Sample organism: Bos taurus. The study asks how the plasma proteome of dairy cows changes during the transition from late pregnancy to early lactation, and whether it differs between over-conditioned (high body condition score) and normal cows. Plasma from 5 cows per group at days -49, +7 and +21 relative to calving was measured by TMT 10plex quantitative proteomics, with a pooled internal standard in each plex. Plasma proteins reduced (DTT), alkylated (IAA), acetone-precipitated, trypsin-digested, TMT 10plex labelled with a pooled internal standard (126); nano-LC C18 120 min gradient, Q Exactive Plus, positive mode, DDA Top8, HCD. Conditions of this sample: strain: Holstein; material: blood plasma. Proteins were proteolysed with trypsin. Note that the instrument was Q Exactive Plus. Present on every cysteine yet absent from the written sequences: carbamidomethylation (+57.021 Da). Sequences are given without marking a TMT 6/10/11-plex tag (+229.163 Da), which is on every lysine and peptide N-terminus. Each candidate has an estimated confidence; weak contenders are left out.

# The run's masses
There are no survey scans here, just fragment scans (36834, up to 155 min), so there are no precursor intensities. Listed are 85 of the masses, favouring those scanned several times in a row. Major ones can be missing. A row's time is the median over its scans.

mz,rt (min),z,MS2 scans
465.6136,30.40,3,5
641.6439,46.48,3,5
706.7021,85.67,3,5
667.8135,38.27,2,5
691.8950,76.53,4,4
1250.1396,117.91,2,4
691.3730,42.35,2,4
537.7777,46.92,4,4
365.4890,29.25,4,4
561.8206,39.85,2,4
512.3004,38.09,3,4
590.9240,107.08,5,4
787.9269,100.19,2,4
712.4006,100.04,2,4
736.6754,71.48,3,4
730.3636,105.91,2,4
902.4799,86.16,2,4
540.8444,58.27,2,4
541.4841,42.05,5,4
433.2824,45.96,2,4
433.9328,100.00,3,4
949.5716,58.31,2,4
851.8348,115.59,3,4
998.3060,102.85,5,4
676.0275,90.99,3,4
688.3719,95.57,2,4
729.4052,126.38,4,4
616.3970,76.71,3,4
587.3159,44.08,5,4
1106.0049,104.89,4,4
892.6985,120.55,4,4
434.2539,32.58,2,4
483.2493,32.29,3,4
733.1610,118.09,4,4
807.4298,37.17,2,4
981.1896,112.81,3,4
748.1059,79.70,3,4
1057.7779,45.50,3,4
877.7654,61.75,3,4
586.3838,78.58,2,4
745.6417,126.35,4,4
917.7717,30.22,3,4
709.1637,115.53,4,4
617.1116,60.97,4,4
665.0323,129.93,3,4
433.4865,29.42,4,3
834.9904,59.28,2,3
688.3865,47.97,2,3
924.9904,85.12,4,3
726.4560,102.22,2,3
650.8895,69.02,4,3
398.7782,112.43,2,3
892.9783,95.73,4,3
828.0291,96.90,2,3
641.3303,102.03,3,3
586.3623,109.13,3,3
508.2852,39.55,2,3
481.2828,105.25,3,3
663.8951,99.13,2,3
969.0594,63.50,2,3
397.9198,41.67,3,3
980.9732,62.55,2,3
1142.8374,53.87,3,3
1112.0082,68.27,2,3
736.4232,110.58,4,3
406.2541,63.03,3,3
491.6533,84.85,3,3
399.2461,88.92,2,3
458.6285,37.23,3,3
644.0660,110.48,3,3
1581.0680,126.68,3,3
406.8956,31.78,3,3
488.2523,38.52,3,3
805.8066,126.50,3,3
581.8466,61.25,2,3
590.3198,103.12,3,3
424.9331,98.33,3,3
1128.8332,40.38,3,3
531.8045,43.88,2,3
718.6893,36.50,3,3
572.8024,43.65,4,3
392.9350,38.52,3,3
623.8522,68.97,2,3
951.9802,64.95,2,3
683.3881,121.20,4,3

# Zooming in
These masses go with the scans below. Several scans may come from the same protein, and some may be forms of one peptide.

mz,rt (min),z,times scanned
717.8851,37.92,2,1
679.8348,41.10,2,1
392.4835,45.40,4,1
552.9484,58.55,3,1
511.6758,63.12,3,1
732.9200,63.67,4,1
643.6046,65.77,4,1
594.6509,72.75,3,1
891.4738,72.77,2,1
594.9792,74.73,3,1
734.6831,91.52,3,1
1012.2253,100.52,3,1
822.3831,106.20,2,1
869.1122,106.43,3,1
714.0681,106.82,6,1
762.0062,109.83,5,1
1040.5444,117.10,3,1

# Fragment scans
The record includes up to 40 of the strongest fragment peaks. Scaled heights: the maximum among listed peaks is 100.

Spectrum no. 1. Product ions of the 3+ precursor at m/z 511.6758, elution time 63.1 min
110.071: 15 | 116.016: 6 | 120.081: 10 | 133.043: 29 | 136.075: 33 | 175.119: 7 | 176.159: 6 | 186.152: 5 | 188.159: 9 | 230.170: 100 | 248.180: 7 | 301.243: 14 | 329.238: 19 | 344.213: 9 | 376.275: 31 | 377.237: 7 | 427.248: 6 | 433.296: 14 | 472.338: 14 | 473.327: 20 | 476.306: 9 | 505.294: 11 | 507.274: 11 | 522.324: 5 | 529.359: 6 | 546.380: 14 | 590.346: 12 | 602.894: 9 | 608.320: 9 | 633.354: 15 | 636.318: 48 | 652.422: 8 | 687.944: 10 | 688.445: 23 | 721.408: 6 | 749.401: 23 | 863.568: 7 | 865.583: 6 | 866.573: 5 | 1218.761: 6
Peptide call: VFNPIKK
Match confidence: 98%
Protein: ferroxidase (CP, A0A3Q1NJB1)
Assigned peaks: y1 +K at 376.28; y4 2+ +PIK at 472.34; y5 2+ +N at 529.36; y6 2+ +F at 602.89; b1 +V at 329.24; b2 +F at 476.31; b3 +N at 590.35; a1 at 301.24; imm(F) at 120.08; whole tag at 230.17

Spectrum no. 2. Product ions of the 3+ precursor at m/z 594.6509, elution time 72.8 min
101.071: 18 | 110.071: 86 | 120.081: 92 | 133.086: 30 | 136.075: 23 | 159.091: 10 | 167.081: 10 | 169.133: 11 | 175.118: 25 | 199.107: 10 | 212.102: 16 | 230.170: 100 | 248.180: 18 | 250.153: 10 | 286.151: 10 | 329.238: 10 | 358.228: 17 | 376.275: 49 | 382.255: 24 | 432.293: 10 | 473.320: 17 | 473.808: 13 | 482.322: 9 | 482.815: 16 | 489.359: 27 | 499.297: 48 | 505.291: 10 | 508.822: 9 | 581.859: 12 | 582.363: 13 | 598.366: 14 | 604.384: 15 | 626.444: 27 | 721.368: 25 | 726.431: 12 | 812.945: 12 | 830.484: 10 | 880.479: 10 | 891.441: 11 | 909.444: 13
Peptide call: QFTDSTFQVPVQR
Match confidence: 99%
Protein: ferroxidase (CP, A0A3Q1NJB1)
Assigned peaks: y1 +R at 175.12; y4 +PVQ at 499.30; y4 2+ at 250.15; y5 +V at 598.37; y6 +Q at 726.43; b1 +Q at 358.23; b2 +F at 505.29; b4 +TD at 721.37; b6 +ST at 909.44; y2-NH3 at 286.15; b6-H2O at 891.44; imm(Q) at 101.07; imm(F) at 120.08; whole tag at 230.17

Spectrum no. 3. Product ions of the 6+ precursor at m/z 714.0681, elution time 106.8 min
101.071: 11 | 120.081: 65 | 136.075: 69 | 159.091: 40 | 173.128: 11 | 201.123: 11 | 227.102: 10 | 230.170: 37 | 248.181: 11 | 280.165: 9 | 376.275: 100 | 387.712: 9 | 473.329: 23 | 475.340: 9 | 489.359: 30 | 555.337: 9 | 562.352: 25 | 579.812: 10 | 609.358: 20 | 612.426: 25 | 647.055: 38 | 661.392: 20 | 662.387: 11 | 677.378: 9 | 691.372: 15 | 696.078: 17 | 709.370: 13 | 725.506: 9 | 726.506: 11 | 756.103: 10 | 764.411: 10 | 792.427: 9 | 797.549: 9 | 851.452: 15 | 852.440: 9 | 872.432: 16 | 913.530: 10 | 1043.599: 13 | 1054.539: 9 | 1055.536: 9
Peptide call: LKDVDKEFYLFPTVFDENESLLLDDNIK via the M+3 peak
Match confidence: 40%
Not ruled out: GPRLPGCLALAALFSLVHSQHVFLAHQQASSLLQRAR - 5%
More than one peptide fits the precursor and some of the fragments.
Protein: ferroxidase (CP, A0A3Q1NJB1), if the peptide is right
Assigned peaks for the first candidate: y1 +K at 376.28; y2 +I at 489.36; b9 2+ at 913.53; b9 3+ at 609.36; b10 3+ +L at 647.06; b11 2+ +F at 1043.60; b11 3+ at 696.08; int. TV-CO at 173.13; int. TV at 201.12; imm(F) at 120.08; imm(Y) at 136.08; whole tag at 230.17

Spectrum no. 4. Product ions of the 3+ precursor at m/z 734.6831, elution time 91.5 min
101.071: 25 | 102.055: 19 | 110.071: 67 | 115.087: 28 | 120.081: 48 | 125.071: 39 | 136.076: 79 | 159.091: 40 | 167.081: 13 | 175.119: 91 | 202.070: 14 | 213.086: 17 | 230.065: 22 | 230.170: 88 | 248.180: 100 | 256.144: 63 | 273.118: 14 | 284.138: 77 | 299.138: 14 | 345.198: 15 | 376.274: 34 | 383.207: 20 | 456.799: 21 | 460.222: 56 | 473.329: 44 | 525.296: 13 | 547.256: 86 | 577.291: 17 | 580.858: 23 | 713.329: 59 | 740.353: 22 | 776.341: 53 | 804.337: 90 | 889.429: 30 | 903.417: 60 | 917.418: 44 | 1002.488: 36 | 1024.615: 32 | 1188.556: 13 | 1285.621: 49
Peptide call: DDSPCIPWVYYSTVDR
Match confidence: 99%
Protein: ferroxidase (CP, A0A3Q1NJB1)
Assigned peaks: y1 +R at 175.12; y5 at 577.29; y6 +Y at 740.35; y7 +Y at 903.42; y8 +V at 1002.49; y9 +W at 1188.56; y10 +P at 1285.62; b1 +D at 345.20; b2 +D at 460.22; b3 +S at 547.26; b5 +PC at 804.34; b6 +I at 917.42; y2-NH3 at 273.12; a5 at 776.34; a6 at 889.43; int. PW-CO at 256.14; int. PW at 284.14; int. PWV at 383.21; imm(Y) at 136.08; imm(W) at 159.09; whole tag at 230.17

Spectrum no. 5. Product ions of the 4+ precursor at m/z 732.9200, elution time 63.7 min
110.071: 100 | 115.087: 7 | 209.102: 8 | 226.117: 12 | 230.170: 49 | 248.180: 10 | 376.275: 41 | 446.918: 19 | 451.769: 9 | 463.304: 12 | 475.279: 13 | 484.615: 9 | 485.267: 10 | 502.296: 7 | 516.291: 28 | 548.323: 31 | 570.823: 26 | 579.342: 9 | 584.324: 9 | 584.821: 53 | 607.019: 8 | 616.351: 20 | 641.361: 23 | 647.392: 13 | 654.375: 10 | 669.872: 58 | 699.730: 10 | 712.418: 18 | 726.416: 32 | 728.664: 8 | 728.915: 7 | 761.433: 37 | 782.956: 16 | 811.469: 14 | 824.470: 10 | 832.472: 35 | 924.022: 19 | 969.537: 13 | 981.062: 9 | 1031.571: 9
Peptide call: KGEEEHLGILGPQLHANVGDK
Match confidence: 99%
Protein: ferroxidase (CP, A0A3Q1NJB1)
Assigned peaks: y1 +K at 376.28; y3 +GD at 548.32; y4 +V at 647.39; y5 +N at 761.43; y6 +A at 832.47; y7 +H at 969.54; y7 2+ at 485.27; y14 2+ at 824.47; b4 2+ at 451.77; b5 +E at 1031.57; b5 2+ at 516.29; b6 2+ +H at 584.82; b7 2+ +L at 641.36; b8 2+ +G at 669.87; b8 3+ at 446.92; b9 2+ +I at 726.42; b9 3+ at 484.62; b10 2+ +L at 782.96; b11 2+ +G at 811.47; b13 2+ +PQ at 924.02; b13 3+ at 616.35; b15 3+ +LH at 699.73; precursor-NH3 4+ at 728.66; int. HA at 209.10; int. PQ at 226.12; imm(H) at 110.07; whole tag at 230.17; precursor-NH3 4+ isotope at 728.92

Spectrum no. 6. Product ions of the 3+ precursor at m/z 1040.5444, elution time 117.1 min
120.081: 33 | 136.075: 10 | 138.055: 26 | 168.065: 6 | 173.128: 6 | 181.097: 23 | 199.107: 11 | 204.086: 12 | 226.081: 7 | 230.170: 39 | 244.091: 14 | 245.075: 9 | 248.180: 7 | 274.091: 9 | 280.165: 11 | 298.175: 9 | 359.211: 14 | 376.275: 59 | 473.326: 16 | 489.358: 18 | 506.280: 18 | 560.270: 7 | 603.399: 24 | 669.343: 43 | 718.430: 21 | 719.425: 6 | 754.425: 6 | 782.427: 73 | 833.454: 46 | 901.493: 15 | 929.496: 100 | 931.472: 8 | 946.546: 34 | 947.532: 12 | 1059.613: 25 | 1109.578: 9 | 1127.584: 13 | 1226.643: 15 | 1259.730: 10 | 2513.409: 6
Peptide call: EFYLFPTVFDENESLLLDDNIK
Match confidence: 99%
Protein: ferroxidase (CP, A0A3Q1NJB1)
Assigned peaks: y1 +K at 376.28; y2 +I at 489.36; y3 +N at 603.40; y4 +D at 718.43; y5 +D at 833.45; y6 +L at 946.55; y7 +L at 1059.61; y9 +SL at 1259.73; b1 +E at 359.21; b2 +F at 506.28; b3 +Y at 669.34; b4 +L at 782.43; b5 +F at 929.50; b7 +PT at 1127.58; b7-H2O at 1109.58; a5 at 901.49; int. PT-H2O at 181.10; int. PT at 199.11; int. EN-H2O at 226.08; int. EN at 244.09; int. DE at 245.08; int. PTV-H2O at 280.17; int. PTV at 298.18; int. PTVFD at 560.27; imm(F) at 120.08; imm(Y) at 136.08; whole tag at 230.17

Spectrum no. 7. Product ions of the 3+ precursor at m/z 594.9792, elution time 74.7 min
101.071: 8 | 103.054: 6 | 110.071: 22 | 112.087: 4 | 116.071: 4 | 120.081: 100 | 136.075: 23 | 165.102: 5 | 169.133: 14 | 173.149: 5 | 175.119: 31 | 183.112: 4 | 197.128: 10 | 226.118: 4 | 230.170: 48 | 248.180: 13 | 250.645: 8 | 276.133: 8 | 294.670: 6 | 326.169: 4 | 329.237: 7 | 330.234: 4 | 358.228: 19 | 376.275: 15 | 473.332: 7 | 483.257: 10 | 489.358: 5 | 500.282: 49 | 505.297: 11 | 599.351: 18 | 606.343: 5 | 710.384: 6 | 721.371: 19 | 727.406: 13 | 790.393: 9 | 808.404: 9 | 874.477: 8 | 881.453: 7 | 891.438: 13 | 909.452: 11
Against scan 2, the neutral mass is about 0.98 Da heavier. The peaks in common include that scan's b1, b2, b4, b6 and y1. Moved by the same mass, divided by the ion's charge: scan 2's y4 to 500.28, y4 2+ to 250.65, y5 to 599.35, y6 to 727.41.
Peptide call: QFTDSTFQVPVQ(+0.98)R
Match confidence: 95%
Protein: ferroxidase (CP, A0A3Q1NJB1)
Assigned peaks: y1 +R at 175.12; y4 +PVQ(+0.98) at 500.28; y4 2+ at 250.65; y5 +V at 599.35; y6 +Q at 727.41; y7 +F at 874.48; b1 +Q at 358.23; b2 +F at 505.30; b3 +T at 606.34; b4 +D at 721.37; b5 +S at 808.40; b6 +T at 909.45; y4-NH3 at 483.26; y6-NH3 at 710.38; b5-H2O at 790.39; b6-H2O at 891.44; a1 at 330.23; a6 at 881.45; int. VP-CO at 169.13; int. VP at 197.13; int. FQ at 276.13; int. PVQ(+0.98) at 326.17; imm(Q) at 101.07; imm(R-NH3) at 112.09; imm(F) at 120.08; whole tag at 230.17

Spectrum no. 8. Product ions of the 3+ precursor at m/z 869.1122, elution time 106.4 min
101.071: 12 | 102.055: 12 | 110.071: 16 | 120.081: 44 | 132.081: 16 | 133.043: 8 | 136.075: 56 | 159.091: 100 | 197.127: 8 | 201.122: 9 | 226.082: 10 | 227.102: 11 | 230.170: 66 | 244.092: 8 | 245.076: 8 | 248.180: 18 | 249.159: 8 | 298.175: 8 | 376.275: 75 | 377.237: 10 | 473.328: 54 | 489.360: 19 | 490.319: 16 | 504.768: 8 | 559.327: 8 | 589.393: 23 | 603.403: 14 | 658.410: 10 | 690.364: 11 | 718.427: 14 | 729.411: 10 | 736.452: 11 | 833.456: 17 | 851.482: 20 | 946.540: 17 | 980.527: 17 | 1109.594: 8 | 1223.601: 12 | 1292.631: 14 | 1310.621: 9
Peptide call: FLVFDENESWYLDDNIK
Match confidence: 99%
Protein: ferroxidase (CP, A0A3Q1NJB1)
Assigned peaks: y1 +K at 376.28; y2 +I at 489.36; y3 +N at 603.40; y4 +D at 718.43; y5 +D at 833.46; y6 +L at 946.54; y7 +Y at 1109.59; b1 +F at 377.24; b2 +L at 490.32; b3 +V at 589.39; b4 +F at 736.45; b5 +D at 851.48; b6 +E at 980.53; b8 +NE at 1223.60; b9 +S at 1310.62; b9-H2O at 1292.63; int. EN-H2O at 226.08; int. EN at 244.09; int. DE at 245.08; imm(E) at 102.06; imm(F) at 120.08; imm(Y) at 136.08; imm(W) at 159.09; whole tag at 230.17

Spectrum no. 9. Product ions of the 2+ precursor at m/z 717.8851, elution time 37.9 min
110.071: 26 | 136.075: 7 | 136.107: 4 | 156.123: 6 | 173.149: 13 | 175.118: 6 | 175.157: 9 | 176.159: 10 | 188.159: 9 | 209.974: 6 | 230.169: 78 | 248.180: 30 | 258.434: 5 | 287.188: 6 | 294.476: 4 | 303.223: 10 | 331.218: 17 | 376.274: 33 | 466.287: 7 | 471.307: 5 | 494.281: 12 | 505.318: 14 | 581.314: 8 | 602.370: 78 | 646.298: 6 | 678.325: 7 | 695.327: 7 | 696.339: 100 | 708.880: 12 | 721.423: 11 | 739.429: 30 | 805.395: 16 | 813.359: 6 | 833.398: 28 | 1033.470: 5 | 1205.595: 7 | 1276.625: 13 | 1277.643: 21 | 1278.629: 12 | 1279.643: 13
Peptide call: TYSDHPEK
Match confidence: 99%
Protein: ferroxidase (CP, A0A3Q1NJB1)
Assigned peaks: y1 +K at 376.27; y2 +E at 505.32; y3 +P at 602.37; y4 +H at 739.43; b1 +T at 331.22; b2 +Y at 494.28; b3 +S at 581.31; b4 +D at 696.34; b5 +H at 833.40; y4-H2O at 721.42; b4-H2O at 678.33; a1 at 303.22; a2 at 466.29; precursor-H2O 2+ at 708.88; imm(H) at 110.07; imm(Y) at 136.08; whole tag at 230.17

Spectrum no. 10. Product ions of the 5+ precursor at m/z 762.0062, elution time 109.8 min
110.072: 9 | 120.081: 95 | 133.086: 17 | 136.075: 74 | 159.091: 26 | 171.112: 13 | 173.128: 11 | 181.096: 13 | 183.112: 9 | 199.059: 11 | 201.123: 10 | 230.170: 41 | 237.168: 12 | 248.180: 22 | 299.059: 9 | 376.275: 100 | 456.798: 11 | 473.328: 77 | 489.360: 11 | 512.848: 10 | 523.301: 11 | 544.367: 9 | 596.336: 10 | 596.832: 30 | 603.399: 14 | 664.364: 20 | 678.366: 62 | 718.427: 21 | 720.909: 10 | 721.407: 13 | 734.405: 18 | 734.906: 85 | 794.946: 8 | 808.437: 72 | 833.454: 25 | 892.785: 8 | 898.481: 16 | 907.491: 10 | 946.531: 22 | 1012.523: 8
Against scan 6, this peptide measures about 686.38 Da heavier. Shared peaks include scan 6's y1, y2, y3, y4, y5 and y6.
Peptide call: DVDKEFYLFPTVFDENESLLLDDNIK
Match confidence: 90%
Protein: ferroxidase (CP, A0A3Q1NJB1)
Assigned peaks: y1 +K at 376.28; y2 +I at 489.36; y3 +N at 603.40; y4 +D at 718.43; y5 +D at 833.45; y6 +L at 946.53; b5 2+ at 523.30; b6 2+ +F at 596.83; b7 2+ +Y at 678.37; b8 2+ +L at 734.91; b9 2+ +F at 808.44; b11 2+ +PT at 907.49; b11-H2O 2+ at 898.48; int. TV-CO at 173.13; int. TV-H2O at 183.11; int. TV at 201.12; imm(F) at 120.08; imm(Y) at 136.08; whole tag at 230.17

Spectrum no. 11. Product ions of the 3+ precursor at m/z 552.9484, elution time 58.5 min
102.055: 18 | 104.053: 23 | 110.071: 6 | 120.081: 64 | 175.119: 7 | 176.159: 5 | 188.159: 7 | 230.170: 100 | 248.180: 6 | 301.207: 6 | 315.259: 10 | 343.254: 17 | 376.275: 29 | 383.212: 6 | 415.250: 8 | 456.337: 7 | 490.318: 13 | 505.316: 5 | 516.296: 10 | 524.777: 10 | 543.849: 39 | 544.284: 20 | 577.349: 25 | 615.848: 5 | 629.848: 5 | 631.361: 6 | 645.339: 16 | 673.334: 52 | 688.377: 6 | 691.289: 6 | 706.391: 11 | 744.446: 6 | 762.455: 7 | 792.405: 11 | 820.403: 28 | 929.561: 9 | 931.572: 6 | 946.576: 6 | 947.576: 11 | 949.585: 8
Peptide call: ANEEFMESNK
Match confidence: 99%
Protein: ferroxidase (CP, A0A3Q1NJB1)
Assigned peaks: y1 +K at 376.28; y2 +N at 490.32; y3 +S at 577.35; y4 +E at 706.39; b1 +A at 301.21; b2 +N at 415.25; b4 +EE at 673.33; b5 +F at 820.40; y4-H2O at 688.38; a3 at 516.30; a4 at 645.34; a5 at 792.41; imm(E) at 102.06; imm(M) at 104.05; imm(F) at 120.08; whole tag at 230.17

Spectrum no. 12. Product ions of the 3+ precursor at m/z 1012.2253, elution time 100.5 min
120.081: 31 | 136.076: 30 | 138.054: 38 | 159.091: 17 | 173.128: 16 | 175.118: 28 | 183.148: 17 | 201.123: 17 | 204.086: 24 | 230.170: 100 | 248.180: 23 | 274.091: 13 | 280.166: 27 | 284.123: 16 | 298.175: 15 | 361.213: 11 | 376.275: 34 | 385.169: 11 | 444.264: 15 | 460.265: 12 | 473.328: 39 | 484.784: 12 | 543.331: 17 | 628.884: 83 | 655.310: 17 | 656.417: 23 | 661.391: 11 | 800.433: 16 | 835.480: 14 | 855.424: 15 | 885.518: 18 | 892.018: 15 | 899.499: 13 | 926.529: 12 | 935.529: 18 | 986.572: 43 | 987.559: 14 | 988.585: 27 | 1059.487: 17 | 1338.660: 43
Peptide call: MYYSAVDPTKDIFTGLIGPMK
Match confidence: 55%
Protein: ferroxidase (CP, A0A3Q1NJB1), if the peptide is right
Assigned peaks: y1 +K at 376.28; y4 +GPM at 661.39; y14 2+ at 988.59; b1 +M at 361.21; b7 at 1059.49; imm(F) at 120.08; imm(Y) at 136.08; whole tag at 230.17

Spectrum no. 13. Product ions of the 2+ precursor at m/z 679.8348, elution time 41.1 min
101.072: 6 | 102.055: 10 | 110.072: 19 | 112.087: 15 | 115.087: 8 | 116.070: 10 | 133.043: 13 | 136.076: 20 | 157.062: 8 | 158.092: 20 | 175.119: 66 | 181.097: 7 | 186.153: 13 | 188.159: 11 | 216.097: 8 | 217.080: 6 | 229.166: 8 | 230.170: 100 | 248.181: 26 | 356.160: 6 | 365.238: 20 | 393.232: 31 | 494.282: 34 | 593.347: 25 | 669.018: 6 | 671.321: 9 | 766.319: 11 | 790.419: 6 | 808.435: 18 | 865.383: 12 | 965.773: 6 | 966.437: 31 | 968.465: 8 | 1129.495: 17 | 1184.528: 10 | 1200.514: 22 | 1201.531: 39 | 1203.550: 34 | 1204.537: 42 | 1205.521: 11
Peptide call: YTVSQCSQ(+0.98)R
Match confidence: 98%
Protein: ferroxidase (CP, A0A3Q1NJB1)
Assigned peaks: y1 +R at 175.12; y6 at 766.32; y7 +V at 865.38; y8 +T at 966.44; b1 +Y at 393.23; b2 +T at 494.28; b3 +V at 593.35; b5 +SQ at 808.44; b6 +C at 968.47; b8 +SQ(+0.98) at 1184.53; y1-NH3 at 158.09; b5-H2O at 790.42; a1 at 365.24; precursor-NH3 2+ at 671.32; int. SQ at 216.10; int. SQ(+0.98) at 217.08; imm(Q) at 101.07; imm(R-NH3) at 112.09; imm(C(cam)) at 133.04; imm(Y) at 136.08; whole tag at 230.17

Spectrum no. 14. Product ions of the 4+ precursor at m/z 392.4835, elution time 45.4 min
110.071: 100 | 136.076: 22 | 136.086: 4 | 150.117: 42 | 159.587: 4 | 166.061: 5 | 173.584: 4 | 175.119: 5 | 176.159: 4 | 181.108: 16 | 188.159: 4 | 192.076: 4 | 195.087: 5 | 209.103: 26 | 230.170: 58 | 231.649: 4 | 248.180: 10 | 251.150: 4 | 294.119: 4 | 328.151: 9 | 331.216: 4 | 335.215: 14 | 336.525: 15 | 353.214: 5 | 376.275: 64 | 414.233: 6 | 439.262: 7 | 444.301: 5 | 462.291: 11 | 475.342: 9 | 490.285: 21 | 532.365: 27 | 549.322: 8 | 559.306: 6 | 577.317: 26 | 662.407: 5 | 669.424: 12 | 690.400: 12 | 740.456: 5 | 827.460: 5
Peptide call: PYSIHAHGVK
Match confidence: 99%
Protein: ferroxidase (CP, A0A3Q1NJB1)
Assigned peaks: y1 +K at 376.28; y2 +V at 475.34; y3 +G at 532.37; y4 +H at 669.42; y4 2+ at 335.22; y5 +A at 740.46; y6 2+ +H at 439.26; b2 +PY at 490.29; b3 +S at 577.32; b4 +I at 690.40; b5 +H at 827.46; b5 2+ at 414.23; b3-H2O at 559.31; a2 at 462.29; a3 at 549.32; a4 at 662.41; int. HA-CO at 181.11; int. HG at 195.09; int. HA at 209.10; int. IH at 251.15; imm(H) at 110.07; imm(Y) at 136.08; whole tag at 230.17

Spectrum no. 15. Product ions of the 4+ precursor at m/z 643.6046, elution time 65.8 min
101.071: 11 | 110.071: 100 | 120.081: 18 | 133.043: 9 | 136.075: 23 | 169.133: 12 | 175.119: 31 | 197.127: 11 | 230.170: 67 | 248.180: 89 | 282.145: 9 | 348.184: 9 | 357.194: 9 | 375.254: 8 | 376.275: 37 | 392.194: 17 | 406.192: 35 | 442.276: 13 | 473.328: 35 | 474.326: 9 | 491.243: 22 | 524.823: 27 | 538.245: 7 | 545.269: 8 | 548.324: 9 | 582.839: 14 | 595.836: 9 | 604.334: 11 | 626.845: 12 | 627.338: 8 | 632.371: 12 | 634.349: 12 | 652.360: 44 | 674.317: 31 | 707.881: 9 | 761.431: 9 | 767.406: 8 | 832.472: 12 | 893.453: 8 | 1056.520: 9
Against scan 5, this peptide measures about 357.26 Da lighter. Recurring here: that scan's y1, y3, y5 and y6. Moved by the same mass, divided by the ion's charge: that scan's b5 to 674.32 (b4 here), b6 2+ to 406.19 (b5 2+ here), b8 2+ to 491.24 (b7 2+ here), b10 2+ to 604.33 (b9 2+ here).
Peptide call: GEEEHLGILGPQLHANVGDK
Match confidence: 90%
Protein: ferroxidase (CP, A0A3Q1NJB1)
Assigned peaks: y1 +K at 376.28; y3 +GD at 548.32; y5 +NV at 761.43; y6 +A at 832.47; b3 +GEE at 545.27; b4 +E at 674.32; b5 2+ +H at 406.19; b7 2+ +LG at 491.24; b9 2+ +IL at 604.33; imm(Q) at 101.07; imm(H) at 110.07; whole tag at 230.17

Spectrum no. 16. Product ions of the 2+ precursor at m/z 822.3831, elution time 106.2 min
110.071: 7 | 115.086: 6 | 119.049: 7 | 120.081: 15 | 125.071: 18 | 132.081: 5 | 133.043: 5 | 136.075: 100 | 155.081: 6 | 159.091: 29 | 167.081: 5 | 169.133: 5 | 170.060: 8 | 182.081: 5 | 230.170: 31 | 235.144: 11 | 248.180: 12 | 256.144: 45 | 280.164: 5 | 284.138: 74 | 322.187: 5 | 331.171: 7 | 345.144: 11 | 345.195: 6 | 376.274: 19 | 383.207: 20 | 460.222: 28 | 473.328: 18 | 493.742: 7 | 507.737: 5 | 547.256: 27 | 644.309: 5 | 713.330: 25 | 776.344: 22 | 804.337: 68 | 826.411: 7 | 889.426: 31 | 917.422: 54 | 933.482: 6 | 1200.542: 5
Against scan 4, this peptide measures about 558.28 Da lighter. Recurring here: that scan's b1, b2, b3, b5 and b6. Moved by the same mass: scan 4's y6 to 182.08 (y1 here), y7 to 345.14 (y2 here).
Peptide call: DDSPCIPWVYY
Match confidence: 99%
Protein: ferroxidase (CP, A0A3Q1NJB1)
Assigned peaks: y1 +Y at 182.08; y2 +Y at 345.14; b1 +D at 345.20; b2 +D at 460.22; b3 +S at 547.26; b4 +P at 644.31; b5 +C at 804.34; b6 +I at 917.42; b8 +PW at 1200.54; a5 at 776.34; a6 at 889.43; int. PW-CO at 256.14; int. PW at 284.14; int. PWV at 383.21; imm(C(cam)) at 133.04; imm(Y) at 136.08; imm(W) at 159.09; whole tag at 230.17

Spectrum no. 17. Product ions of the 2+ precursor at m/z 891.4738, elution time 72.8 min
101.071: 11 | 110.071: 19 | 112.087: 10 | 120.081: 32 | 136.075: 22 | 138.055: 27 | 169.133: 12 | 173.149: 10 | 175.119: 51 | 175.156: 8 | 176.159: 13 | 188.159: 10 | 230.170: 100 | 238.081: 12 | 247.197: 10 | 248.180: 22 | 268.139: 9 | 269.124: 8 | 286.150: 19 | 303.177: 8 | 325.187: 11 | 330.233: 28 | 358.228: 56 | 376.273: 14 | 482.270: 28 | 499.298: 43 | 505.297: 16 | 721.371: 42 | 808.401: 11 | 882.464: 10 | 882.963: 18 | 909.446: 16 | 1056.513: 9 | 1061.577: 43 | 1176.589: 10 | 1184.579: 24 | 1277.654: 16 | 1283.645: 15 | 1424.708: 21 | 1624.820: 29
The same neutral mass as scan 2, at another charge and at about the same time. The peaks in common include scan 2's b1, b2, b4, b6, y1 and y4.
Peptide call: QFTDSTFQVPVQR
Match confidence: 99%
Protein: ferroxidase (CP, A0A3Q1NJB1)
Assigned peaks: y1 +R at 175.12; y2 +Q at 303.18; y4 +PV at 499.30; y9 at 1061.58; y10 +D at 1176.59; y11 +T at 1277.65; y12 +F at 1424.71; b1 +Q at 358.23; b2 +F at 505.30; b4 +TD at 721.37; b5 +S at 808.40; b6 +T at 909.45; b7 +F at 1056.51; b8 +Q at 1184.58; b9 +V at 1283.65; y2-NH3 at 286.15; y4-NH3 at 482.27; a1 at 330.23; precursor-H2O 2+ at 882.46; precursor-NH3 2+ at 882.96; int. QVP at 325.19; imm(Q) at 101.07; imm(R-NH3) at 112.09; imm(F) at 120.08; whole tag at 230.17

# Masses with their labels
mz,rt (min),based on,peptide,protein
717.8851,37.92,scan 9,TYSDHPEK,ferroxidase (A0A3Q1NJB1)
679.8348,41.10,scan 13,YTVSQCSQ(+0.98)R,ferroxidase (A0A3Q1NJB1)
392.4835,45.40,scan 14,PYSIHAHGVK,ferroxidase (A0A3Q1NJB1)
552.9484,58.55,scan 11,ANEEFMESNK,ferroxidase (A0A3Q1NJB1)
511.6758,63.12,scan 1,VFNPIKK,ferroxidase (A0A3Q1NJB1)
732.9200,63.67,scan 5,KGEEEHLGILGPQLHANVGDK,ferroxidase (A0A3Q1NJB1)
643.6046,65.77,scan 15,GEEEHLGILGPQLHANVGDK,ferroxidase (A0A3Q1NJB1)
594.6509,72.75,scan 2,QFTDSTFQVPVQR,ferroxidase (A0A3Q1NJB1)
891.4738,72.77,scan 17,QFTDSTFQVPVQR,ferroxidase (A0A3Q1NJB1)
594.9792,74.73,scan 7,QFTDSTFQVPVQ(+0.98)R,ferroxidase (A0A3Q1NJB1)
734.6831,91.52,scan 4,DDSPCIPWVYYSTVDR,ferroxidase (A0A3Q1NJB1)
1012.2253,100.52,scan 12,MYYSAVDPTKDIFTGLIGPMK (uncertain),"ferroxidase (A0A3Q1NJB1), if the peptide is right"
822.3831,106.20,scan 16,DDSPCIPWVYY,ferroxidase (A0A3Q1NJB1)
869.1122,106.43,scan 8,FLVFDENESWYLDDNIK,ferroxidase (A0A3Q1NJB1)
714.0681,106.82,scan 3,LKDVDKEFYLFPTVFDENESLLLDDNIK via the M+3 peak (only a guess),"ferroxidase (A0A3Q1NJB1), if the peptide is right"
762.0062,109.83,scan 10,DVDKEFYLFPTVFDENESLLLDDNIK,ferroxidase (A0A3Q1NJB1)
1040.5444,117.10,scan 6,EFYLFPTVFDENESLLLDDNIK,ferroxidase (A0A3Q1NJB1)

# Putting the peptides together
- Scans 1, 2, 4, 5, 6, 7, 8, 9, 10, 11, 13, 14, 15, 16 and 17: 13 peptides of ferroxidase (CP, A0A3Q1NJB1). These scans cover residues 568-593, 708-716, 781-814, 826-835, 865-880, 902-908, 915-939 and 943-952 of its 1060 residues. Scans 3 and 12 may belong here too.